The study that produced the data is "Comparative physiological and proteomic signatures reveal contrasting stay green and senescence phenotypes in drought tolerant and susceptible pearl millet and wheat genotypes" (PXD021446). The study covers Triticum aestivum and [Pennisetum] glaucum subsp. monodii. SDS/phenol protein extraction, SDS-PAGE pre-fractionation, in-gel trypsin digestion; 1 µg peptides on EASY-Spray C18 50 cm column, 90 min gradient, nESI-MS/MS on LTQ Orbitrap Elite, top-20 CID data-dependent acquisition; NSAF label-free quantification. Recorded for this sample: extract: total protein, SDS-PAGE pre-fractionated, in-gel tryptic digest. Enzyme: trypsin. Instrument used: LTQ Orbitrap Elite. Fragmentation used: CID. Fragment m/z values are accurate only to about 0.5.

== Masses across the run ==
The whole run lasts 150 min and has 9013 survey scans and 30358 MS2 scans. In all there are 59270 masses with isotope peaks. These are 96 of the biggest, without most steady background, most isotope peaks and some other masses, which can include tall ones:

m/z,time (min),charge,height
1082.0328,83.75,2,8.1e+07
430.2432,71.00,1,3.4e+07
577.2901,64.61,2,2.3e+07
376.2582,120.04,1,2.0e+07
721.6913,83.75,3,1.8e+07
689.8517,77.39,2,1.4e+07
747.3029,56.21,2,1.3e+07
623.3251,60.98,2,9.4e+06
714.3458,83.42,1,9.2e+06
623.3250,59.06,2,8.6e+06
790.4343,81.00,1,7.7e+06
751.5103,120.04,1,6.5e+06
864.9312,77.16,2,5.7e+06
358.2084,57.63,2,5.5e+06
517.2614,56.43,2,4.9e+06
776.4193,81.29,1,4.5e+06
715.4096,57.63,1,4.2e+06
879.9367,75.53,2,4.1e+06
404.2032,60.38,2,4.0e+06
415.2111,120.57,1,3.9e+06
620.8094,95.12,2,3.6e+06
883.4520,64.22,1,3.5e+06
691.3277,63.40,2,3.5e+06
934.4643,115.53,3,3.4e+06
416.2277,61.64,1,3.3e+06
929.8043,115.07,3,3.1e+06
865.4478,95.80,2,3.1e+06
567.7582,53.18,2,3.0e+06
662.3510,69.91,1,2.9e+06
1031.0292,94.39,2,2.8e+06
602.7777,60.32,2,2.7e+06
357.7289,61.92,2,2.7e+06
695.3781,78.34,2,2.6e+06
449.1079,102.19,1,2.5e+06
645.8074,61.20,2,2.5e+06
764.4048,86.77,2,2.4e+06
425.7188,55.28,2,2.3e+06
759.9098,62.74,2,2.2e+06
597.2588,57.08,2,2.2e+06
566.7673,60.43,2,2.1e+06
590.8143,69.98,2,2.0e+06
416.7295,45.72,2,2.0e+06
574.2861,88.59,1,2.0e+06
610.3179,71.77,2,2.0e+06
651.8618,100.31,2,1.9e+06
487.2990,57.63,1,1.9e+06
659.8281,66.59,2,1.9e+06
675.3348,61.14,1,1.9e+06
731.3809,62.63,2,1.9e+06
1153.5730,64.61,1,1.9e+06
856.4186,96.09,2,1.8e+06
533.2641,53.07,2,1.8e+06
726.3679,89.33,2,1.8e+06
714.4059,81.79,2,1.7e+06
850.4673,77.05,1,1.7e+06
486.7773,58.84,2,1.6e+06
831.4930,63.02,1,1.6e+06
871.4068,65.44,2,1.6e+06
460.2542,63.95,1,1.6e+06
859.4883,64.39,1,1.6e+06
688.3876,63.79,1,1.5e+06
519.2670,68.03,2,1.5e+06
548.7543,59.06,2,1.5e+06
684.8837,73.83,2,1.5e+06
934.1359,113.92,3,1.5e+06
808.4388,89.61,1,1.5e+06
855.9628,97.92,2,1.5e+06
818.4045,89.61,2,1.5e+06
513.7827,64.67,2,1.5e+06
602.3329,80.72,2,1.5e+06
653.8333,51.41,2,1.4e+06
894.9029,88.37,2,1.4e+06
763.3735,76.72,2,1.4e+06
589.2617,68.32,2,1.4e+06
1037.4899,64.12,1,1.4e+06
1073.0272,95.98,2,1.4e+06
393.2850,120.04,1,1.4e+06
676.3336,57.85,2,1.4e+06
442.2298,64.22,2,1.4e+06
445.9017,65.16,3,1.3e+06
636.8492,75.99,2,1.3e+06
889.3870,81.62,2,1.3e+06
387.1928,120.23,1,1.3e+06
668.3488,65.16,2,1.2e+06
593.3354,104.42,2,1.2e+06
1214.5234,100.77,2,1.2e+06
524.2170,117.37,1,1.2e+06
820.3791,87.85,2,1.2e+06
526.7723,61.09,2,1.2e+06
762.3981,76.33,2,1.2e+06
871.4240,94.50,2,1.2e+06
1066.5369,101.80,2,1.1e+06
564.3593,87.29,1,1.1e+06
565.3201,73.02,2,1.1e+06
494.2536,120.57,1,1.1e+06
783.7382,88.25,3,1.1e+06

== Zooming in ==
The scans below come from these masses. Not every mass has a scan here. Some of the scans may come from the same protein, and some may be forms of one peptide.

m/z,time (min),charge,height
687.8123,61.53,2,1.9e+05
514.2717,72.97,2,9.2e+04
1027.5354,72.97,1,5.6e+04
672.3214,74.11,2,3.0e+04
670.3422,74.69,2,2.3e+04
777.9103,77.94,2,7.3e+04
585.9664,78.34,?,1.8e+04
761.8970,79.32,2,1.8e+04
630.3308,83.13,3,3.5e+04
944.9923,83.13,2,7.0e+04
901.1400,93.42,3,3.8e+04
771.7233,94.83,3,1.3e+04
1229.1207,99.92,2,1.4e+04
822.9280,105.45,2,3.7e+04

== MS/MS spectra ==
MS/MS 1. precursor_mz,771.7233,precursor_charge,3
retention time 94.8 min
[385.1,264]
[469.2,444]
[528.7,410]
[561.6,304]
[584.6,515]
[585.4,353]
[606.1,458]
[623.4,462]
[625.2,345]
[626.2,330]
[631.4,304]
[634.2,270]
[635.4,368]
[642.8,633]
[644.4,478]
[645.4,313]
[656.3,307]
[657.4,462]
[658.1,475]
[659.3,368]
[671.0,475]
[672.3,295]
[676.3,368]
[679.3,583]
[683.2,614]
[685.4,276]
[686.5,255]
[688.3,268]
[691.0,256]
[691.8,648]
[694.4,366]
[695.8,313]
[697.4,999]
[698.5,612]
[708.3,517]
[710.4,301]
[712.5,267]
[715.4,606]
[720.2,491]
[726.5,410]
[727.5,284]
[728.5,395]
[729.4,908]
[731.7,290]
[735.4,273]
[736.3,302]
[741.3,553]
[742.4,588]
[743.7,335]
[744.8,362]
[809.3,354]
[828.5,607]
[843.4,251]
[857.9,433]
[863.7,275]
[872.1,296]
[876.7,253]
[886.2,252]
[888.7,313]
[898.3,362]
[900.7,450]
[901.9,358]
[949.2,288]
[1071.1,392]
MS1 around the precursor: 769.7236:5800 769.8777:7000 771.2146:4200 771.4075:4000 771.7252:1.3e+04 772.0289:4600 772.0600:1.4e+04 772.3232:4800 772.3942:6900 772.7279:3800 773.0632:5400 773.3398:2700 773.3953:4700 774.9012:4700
Shortlist:
1. ETSPQNSVVIIDMAMPSQPLR (prob. 0.90)
Identified fragments: y3 = 385.1, y6 = 697.4, y7 = 828.5, y13^2+ = 736.3, y16^2+ = 886.2, b6 = 657.4, b8 = 843.4, b14^2+ = 743.7, b15^2+ = 809.3

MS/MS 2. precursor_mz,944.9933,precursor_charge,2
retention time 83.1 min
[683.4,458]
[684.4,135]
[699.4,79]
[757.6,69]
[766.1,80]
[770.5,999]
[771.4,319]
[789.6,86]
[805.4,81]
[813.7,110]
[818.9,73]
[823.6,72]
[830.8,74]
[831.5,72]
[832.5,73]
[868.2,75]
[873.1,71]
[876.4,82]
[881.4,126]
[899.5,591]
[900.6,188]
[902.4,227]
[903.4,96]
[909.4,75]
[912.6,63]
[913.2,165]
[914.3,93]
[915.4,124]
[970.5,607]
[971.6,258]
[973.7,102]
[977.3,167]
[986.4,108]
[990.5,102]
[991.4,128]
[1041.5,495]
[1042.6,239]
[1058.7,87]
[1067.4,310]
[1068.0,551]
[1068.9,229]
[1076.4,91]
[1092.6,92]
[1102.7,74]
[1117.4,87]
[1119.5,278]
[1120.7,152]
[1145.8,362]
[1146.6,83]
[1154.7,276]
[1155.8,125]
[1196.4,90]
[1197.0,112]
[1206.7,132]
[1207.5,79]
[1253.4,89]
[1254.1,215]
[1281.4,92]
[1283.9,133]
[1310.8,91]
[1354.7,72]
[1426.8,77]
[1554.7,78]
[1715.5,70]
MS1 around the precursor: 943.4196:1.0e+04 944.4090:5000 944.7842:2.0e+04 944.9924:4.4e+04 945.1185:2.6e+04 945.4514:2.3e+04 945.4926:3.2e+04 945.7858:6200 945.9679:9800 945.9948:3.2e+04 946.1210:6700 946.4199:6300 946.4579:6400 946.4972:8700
Shortlist:
1. YK(+43.01)EAAELAAESPQGLLR (prob. 0.75)
2. (+43.01)-YKEAAELAAESPQGLLR (prob. 0.10)
Too few site-determining ions to place the modification firmly.
Identified fragments, assuming the first: y6 = 683.4, y7 = 770.5, y8 = 899.5, y9 = 970.5, y10 = 1041.5, y11 = 1154.7, y13 = 1354.7, y15 = 1554.7, b9 = 990.5, b10 = 1119.5, b11 = 1206.7, b7-NH3 = 831.5, b8-NH3 = 902.4, y6 isotope = 684.4, y7 isotope = 771.4, y8 isotope = 900.6, b8-NH3 isotope = 903.4, y9 isotope = 971.6, y10 isotope = 1042.6, y11 isotope = 1155.8, b11 isotope = 1207.5

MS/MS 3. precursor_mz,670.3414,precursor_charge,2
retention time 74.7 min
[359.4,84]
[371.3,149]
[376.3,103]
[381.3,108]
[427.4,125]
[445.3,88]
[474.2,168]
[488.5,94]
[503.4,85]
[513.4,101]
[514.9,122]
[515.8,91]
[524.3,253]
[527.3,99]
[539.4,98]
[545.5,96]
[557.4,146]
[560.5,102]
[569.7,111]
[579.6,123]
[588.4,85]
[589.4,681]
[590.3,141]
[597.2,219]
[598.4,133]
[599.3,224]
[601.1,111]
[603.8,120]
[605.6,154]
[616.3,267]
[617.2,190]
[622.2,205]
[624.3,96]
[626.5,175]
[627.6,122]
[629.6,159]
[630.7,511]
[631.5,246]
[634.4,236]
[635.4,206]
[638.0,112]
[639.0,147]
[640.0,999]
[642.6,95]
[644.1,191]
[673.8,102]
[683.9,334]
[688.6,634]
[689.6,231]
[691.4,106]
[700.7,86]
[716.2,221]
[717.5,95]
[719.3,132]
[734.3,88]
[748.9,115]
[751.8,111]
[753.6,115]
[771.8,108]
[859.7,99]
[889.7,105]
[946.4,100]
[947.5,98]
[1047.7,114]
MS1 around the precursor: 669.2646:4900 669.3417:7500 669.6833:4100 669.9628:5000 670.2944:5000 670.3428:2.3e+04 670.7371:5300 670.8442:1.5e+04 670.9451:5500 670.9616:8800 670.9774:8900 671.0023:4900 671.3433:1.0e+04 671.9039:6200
Shortlist:
1. EYTSK(+43.01)VDDLVK (prob. 0.90)
Identified fragments: y3 = 359.4, y4 = 474.2, y5 = 589.4, y6 = 688.6, y8 = 946.4, y9 = 1047.7, b6-NH3 = 734.3, b3-H2O or b6^2+ = 376.3, y5 isotope = 590.3, y6 isotope = 689.6

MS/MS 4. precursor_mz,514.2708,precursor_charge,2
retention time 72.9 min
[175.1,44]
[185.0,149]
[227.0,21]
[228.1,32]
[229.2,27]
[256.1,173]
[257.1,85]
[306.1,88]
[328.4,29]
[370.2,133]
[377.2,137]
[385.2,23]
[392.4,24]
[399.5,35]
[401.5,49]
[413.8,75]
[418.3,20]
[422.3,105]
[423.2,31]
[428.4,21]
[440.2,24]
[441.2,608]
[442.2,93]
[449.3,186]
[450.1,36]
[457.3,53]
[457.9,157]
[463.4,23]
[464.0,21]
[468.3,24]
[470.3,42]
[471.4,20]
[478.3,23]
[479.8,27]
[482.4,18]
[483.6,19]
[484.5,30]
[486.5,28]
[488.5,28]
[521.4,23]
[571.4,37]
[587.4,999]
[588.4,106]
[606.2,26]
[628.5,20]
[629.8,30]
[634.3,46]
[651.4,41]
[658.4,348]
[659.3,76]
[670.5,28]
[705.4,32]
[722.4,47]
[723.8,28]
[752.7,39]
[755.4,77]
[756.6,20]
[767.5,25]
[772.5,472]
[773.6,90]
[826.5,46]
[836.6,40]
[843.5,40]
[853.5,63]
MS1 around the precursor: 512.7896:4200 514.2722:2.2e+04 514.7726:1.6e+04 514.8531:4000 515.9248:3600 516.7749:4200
Shortlist:
1. (+42.01)-AAANAPIAMR (prob. 0.99)
Identified fragments: y1 = 175.1, y2 = 306.1, y3 = 377.2, y5 = 587.4, y6 = 658.4, y7 = 772.5, y8 = 843.5, y8^2+ = 422.3, y9^2+ = 457.9, b2 = 185.0, b3 = 256.1, b4 = 370.2, b5 = 441.2, b7 = 651.4, b8 = 722.4, b9 = 853.5, y7-NH3 = 755.4, y8-NH3 = 826.5, b7-NH3 = 634.3, b8-NH3 = 705.4, a3 = 228.1, b5 isotope = 442.2, y5 isotope = 588.4, y6 isotope = 659.3, y7-NH3 isotope = 756.6, y7 isotope = 773.6

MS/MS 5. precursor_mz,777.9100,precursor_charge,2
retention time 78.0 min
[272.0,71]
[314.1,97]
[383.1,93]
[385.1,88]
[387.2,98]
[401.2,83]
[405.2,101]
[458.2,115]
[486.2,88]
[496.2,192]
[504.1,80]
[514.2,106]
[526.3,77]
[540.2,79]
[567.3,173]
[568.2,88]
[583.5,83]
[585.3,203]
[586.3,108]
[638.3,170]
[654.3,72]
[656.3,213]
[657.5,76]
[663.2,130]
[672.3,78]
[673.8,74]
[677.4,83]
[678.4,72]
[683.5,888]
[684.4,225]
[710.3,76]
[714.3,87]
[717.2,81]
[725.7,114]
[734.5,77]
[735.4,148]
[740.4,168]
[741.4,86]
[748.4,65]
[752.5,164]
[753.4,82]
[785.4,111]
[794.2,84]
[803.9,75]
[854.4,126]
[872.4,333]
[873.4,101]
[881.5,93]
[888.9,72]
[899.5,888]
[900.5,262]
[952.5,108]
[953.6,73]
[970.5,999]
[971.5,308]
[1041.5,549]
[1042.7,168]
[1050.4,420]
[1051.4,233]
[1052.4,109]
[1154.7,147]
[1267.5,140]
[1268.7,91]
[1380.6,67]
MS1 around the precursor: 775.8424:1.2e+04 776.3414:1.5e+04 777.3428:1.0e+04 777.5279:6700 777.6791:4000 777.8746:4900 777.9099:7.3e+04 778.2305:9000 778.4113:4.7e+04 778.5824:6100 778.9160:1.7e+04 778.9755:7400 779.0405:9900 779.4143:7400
Shortlist:
1. EAAELAAESPQGLLR (prob. 0.99)
Identified fragments: y4 = 458.2, y5 = 586.3, y6 = 683.5, y8 = 899.5, y9 = 970.5, y10 = 1041.5, y11 = 1154.7, b3 = 272.0, b4 = 401.2, b5 = 514.2, b6 = 585.3, b7 = 656.3, b8 = 785.4, b9 = 872.4, b13 = 1267.5, b14 = 1380.6, y8-H2O = 881.5, y9-H2O = 952.5, b4-H2O = 383.1, b5-H2O = 496.2, b6-H2O = 567.3, b7-H2O = 638.3, b9-H2O = 854.4, a5 or y9^2+ = 486.2, b7 isotope = 657.5, y6 isotope = 684.4, b9 isotope = 873.4, y8 isotope = 900.5, y9-H2O isotope = 953.6, y9 isotope = 971.5, y10 isotope = 1042.7, b13 isotope = 1268.7

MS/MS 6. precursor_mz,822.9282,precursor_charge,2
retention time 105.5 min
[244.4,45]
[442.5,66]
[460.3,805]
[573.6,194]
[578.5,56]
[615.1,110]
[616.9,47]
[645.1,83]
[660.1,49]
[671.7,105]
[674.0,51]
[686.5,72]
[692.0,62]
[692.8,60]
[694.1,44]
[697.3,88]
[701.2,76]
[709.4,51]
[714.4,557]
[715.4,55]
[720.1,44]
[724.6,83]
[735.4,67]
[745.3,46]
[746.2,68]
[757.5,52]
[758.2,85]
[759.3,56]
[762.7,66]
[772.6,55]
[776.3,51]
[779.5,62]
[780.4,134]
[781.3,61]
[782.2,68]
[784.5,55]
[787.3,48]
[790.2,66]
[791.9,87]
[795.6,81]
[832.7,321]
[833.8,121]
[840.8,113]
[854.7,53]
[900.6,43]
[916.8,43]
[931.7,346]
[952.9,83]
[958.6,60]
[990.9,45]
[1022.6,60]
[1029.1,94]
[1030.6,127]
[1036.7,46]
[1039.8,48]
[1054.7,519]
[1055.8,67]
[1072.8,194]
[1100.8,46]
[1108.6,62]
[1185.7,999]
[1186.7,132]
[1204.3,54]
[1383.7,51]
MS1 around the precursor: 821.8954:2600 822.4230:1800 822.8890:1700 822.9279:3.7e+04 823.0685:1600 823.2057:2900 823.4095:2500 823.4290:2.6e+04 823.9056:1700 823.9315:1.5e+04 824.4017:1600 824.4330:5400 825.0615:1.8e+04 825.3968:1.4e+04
Shortlist:
1. (-17.03)-QFIDQVVSTALPESK (prob. 0.99)
Identified fragments: y4 = 460.3, y5 = 573.6, y7 = 745.3, y8 = 832.7, y9 = 931.7, y10 = 1030.6, y13^2+ = 694.1, b5 = 615.1, b6 = 714.4, b8 = 900.6, b10 = 1072.8, b11 = 1185.7, b6-NH3 = 697.3, b7-H2O = 795.6, b10-H2O = 1054.7, a6 = 686.5, b6 isotope = 715.4, y8 isotope = 833.8, b10-H2O isotope = 1055.8, b11 isotope = 1186.7

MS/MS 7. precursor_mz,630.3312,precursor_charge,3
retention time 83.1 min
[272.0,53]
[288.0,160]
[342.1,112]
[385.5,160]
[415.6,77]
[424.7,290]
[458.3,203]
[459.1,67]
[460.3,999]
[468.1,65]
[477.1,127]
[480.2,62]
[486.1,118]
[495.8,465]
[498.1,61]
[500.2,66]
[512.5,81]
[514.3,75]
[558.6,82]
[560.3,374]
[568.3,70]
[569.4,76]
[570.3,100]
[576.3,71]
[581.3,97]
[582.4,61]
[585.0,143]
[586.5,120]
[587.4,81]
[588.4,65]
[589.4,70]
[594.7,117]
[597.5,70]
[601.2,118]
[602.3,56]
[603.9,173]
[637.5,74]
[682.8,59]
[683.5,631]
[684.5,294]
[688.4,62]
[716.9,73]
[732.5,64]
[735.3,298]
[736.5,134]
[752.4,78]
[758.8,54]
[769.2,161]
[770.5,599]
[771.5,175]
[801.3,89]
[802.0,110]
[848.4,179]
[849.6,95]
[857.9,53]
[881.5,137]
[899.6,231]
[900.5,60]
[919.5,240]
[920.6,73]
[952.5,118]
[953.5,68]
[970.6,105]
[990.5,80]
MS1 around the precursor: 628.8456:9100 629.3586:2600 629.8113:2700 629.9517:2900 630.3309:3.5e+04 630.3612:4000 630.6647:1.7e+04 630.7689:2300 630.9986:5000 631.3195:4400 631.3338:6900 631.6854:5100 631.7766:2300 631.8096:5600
Shortlist:
1. (+43.01)-YKEAAELAAESPQGLLR (prob. 0.35)
2. YK(+43.01)EAAELAAESPQGLLR (prob. 0.30)
Too few site-determining ions to place the modification firmly.
Identified fragments, assuming the first: y4 = 458.3, y6 = 683.5, y7 = 770.5, y8 = 899.6, y9 = 970.6, y9^2+ = 486.1, b6 = 735.3, b7 = 848.4, b7^2+ = 424.7, b8 = 919.5, b8^2+ = 460.3, b9 = 990.5, b9^2+ = 495.8, b10^2+ = 560.3, b11^2+ = 603.9, b15^2+ = 801.3, b16^2+ = 857.9, y7-H2O = 752.4, y8-H2O = 881.5, y9-H2O = 952.5, y10-H2O^2+ = 512.5, y6 isotope = 684.5, b6 isotope = 736.5, y7 isotope = 771.5, b7 isotope = 849.6, y8 isotope = 900.5, b8 isotope = 920.6

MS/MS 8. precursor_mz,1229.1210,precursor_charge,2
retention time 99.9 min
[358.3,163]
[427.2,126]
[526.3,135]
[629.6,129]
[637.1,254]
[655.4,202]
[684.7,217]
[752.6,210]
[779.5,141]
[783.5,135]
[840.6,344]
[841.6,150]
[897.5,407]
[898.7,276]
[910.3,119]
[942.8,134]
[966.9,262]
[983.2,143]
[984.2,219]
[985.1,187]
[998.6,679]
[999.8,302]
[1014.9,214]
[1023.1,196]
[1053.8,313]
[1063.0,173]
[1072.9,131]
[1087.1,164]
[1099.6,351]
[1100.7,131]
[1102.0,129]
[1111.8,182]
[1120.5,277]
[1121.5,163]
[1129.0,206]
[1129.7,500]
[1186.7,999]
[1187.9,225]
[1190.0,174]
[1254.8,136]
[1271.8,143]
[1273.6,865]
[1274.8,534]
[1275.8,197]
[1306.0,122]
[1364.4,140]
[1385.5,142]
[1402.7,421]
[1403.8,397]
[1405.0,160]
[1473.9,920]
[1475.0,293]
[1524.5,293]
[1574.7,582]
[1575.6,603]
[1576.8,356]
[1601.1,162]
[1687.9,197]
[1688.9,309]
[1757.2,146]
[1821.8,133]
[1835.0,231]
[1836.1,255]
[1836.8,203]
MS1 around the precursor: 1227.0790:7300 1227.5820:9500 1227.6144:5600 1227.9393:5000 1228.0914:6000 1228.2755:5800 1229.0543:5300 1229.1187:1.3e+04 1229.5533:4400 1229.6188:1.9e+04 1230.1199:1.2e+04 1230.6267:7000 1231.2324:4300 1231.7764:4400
Shortlist:
1. ISPDPIFLTAESSTTGGFYAINR (prob. 0.99)
Identified fragments: y6 = 783.5, y7 = 840.6, y8 = 897.5, y9 = 998.6, y10 = 1099.6, y11 = 1186.7, y12 = 1273.6, y13 = 1402.7, y14 = 1473.9, y15 = 1574.7, y16 = 1687.9, y17 = 1835.0, y19^2+ = 1023.1, b12 = 1271.8, b18 = 1821.8, b7-H2O = 752.6, y7 isotope = 841.6, y8 isotope = 898.7, y10 isotope = 1100.7, y11 isotope = 1187.9, y12 isotope = 1274.8, y13 isotope = 1403.8, y14 isotope = 1475.0, y15 isotope = 1575.6, y17 isotope = 1836.1

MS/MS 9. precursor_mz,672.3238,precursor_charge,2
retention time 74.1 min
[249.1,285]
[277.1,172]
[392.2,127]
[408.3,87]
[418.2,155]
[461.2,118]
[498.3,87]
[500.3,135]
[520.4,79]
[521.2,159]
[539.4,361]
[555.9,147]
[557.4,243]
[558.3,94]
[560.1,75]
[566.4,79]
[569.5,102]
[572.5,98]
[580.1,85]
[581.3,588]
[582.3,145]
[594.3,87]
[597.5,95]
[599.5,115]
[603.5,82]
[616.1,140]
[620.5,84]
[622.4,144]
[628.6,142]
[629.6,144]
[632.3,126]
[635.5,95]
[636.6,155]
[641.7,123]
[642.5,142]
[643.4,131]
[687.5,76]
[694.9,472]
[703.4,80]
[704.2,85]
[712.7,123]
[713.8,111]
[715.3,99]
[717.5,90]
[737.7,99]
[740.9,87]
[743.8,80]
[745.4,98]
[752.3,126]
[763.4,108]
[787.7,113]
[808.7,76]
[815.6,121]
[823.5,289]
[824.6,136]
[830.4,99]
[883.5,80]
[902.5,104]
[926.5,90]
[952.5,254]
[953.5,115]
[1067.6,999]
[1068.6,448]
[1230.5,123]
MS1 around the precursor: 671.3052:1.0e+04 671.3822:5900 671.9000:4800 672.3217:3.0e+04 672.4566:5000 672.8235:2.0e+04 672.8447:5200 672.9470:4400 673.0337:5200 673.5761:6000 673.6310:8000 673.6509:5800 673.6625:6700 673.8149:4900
Shortlist:
1. LYDEELYEAAK (prob. 0.99)
Identified fragments: y4 = 418.2, y5 = 581.3, y7 = 823.5, y8 = 952.5, y9 = 1067.6, y10 = 1230.5, b2 = 277.1, b3 = 392.2, b4 = 521.2, b6 = 763.4, b7 = 926.5, b5-H2O = 632.3, b6-H2O = 745.4, y5 isotope = 582.3, y7 isotope = 824.6, y8 isotope = 953.5, y9 isotope = 1068.6

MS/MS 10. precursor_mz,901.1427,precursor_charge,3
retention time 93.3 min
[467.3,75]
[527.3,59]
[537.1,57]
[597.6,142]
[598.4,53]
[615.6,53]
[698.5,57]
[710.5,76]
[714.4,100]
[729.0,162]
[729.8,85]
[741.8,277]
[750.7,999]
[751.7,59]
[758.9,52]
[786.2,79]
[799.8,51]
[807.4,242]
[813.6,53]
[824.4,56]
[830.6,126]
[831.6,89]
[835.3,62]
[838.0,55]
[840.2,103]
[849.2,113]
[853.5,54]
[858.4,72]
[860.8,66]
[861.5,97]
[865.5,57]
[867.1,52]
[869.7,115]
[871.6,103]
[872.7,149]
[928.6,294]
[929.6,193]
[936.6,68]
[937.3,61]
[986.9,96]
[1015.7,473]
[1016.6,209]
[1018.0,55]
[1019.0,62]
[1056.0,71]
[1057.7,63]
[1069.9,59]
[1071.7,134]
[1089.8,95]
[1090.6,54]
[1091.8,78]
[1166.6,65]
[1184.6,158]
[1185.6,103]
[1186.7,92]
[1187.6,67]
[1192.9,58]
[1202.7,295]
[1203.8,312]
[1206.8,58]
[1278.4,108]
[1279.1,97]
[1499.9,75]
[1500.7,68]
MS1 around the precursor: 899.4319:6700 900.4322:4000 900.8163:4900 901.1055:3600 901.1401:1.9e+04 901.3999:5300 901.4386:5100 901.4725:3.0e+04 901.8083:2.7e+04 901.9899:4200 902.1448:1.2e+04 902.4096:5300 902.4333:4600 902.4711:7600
Shortlist:
1. QFIDQVVSTALPESK(+43.01)SPEQVSAAVK (prob. 0.40)
Identified fragments: y9 = 928.6, y10 = 1015.7, y14 = 1499.9, y14^2+ = 750.7, y15^2+ = 807.4, b7 = 830.6, b10 = 1089.8, b11 = 1202.7, b6-NH3 = 714.4, b10-H2O = 1071.7, b24^2+ or y24-H2O^2+ = 1278.4, y9 isotope = 929.6, y10 isotope = 1016.6, y14 isotope = 1500.7

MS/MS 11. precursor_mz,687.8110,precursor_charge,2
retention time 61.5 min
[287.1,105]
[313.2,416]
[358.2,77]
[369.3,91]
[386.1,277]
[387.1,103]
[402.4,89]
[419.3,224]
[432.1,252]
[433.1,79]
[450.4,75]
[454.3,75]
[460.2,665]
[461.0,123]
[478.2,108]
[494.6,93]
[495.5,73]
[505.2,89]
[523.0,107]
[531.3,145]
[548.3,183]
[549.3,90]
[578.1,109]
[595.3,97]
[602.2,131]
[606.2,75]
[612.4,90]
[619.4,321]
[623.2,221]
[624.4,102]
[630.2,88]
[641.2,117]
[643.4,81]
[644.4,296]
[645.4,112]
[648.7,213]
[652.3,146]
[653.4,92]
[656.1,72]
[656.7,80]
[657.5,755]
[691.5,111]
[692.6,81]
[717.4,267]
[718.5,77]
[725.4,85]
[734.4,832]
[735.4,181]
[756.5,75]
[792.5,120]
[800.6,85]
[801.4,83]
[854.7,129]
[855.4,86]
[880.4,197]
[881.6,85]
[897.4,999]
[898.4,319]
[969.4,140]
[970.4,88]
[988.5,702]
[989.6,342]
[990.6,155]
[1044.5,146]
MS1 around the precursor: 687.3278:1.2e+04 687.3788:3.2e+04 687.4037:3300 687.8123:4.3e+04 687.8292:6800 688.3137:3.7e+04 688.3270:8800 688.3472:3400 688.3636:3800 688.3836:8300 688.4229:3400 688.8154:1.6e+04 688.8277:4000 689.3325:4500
Shortlist:
1. ESNFYDAEK(+43.01)TK (prob. 0.75)
2. ESNFYDAEKTK(+43.01) (prob. 0.10)
Too few site-determining ions to place the modification firmly.
Identified fragments, assuming the first: y3 = 419.3, y4 = 548.3, y5 = 619.4, y6 = 734.4, y7 = 897.4, y8 = 1044.5, b4 = 478.2, b5 = 641.2, b6 = 756.5, y4-NH3 = 531.3, y7-NH3 = 880.4, b3-H2O = 313.2, b4-H2O = 460.2, b5-H2O = 623.2, a4 = 450.4, b4-H2O isotope = 461.0, y4 isotope = 549.3, y6 isotope = 735.4, y7-NH3 isotope = 881.6, y7 isotope = 898.4

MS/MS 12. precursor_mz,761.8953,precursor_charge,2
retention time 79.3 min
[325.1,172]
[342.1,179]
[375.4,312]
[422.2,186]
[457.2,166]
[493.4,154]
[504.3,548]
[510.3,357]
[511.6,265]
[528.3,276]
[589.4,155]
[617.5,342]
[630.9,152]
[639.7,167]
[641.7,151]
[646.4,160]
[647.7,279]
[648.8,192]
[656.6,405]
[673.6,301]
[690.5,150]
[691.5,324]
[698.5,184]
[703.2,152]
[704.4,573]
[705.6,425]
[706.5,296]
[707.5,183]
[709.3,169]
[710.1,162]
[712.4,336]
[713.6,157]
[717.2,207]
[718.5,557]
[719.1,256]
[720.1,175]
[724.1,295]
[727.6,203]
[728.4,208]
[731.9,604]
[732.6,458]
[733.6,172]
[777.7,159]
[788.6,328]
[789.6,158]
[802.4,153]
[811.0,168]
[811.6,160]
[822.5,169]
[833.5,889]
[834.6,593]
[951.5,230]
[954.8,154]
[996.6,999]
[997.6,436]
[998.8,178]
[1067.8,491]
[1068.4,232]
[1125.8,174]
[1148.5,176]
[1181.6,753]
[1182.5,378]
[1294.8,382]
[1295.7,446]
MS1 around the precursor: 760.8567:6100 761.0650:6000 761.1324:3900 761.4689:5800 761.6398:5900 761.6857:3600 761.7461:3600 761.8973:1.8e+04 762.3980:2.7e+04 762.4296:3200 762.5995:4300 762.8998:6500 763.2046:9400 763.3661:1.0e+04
Shortlist:
1. (+43.01)-GKLNAYESLELSR (prob. 0.55)
2. GK(+43.01)LNAYESLELSR (prob. 0.30)
Too few site-determining ions to place the modification firmly.
Identified fragments, assuming the first: y3 = 375.4, y4 = 504.3, y5 = 617.5, y6 = 704.4, y7 = 833.5, y8 = 996.6, y9 = 1067.8, y10 = 1181.6, y11 = 1294.8, y12^2+ = 712.4, b3 = 342.1, b6 = 690.5, b10 = 1148.5, b3-NH3 = 325.1, b7-NH3 = 802.4, b5-NH3 or b9^2+ = 510.3, y7 isotope = 834.6, y8 isotope = 997.6, y10 isotope = 1182.5

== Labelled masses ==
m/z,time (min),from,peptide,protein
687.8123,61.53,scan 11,ESNFYDAEK(+43.01)TK (site uncertain),Clathrin heavy chain (A0A9R1H2H9)
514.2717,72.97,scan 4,(+42.01)-AAANAPIAMR,Clathrin heavy chain (A0A9R1H2H9)
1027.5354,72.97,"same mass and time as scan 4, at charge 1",(+42.01)-AAANAPIAMR,Clathrin heavy chain (A0A9R1H2H9)
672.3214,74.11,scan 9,LYDEELYEAAK,Clathrin heavy chain (A0A9R1H2H9)
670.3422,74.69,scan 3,EYTSK(+43.01)VDDLVK,Clathrin heavy chain (A0A9R1H2H9)
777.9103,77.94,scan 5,EAAELAAESPQGLLR,Clathrin heavy chain (A0A9R1H2H9)
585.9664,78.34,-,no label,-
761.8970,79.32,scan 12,(+43.01)-GKLNAYESLELSR (site uncertain),Clathrin heavy chain (A0A9R1H2H9)
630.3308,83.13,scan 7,(+43.01)-YKEAAELAAESPQGLLR (only a guess),"Clathrin heavy chain (A0A9R1H2H9), if the peptide is right"
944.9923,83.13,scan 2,YK(+43.01)EAAELAAESPQGLLR (site uncertain),Clathrin heavy chain (A0A9R1H2H9)
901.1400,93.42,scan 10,QFIDQVVSTALPESK(+43.01)SPEQVSAAVK (only a guess),"Clathrin heavy chain (A0A9R1H2H9), if the peptide is right"
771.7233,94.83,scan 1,ETSPQNSVVIIDMAMPSQPLR,Clathrin heavy chain (A0A9R1H2H9)
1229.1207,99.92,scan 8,ISPDPIFLTAESSTTGGFYAINR,Clathrin heavy chain (A0A9R1H2H9)
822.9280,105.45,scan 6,(-17.03)-QFIDQVVSTALPESK,Clathrin heavy chain (A0A9R1H2H9)

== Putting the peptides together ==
- Scans 1, 2, 3, 4, 5, 6, 8, 9, 11 and 12: 10 peptides of Clathrin heavy chain (CFC21_065305, A0A9R1H2H9, Triticum aestivum). These scans cover residues 2-11, 43-63, 311-333, 390-406, 438-450, 764-774, 983-997, 1219-1229 and 1619-1629 of its 1708 residues. Scans 7 and 10 may belong here too.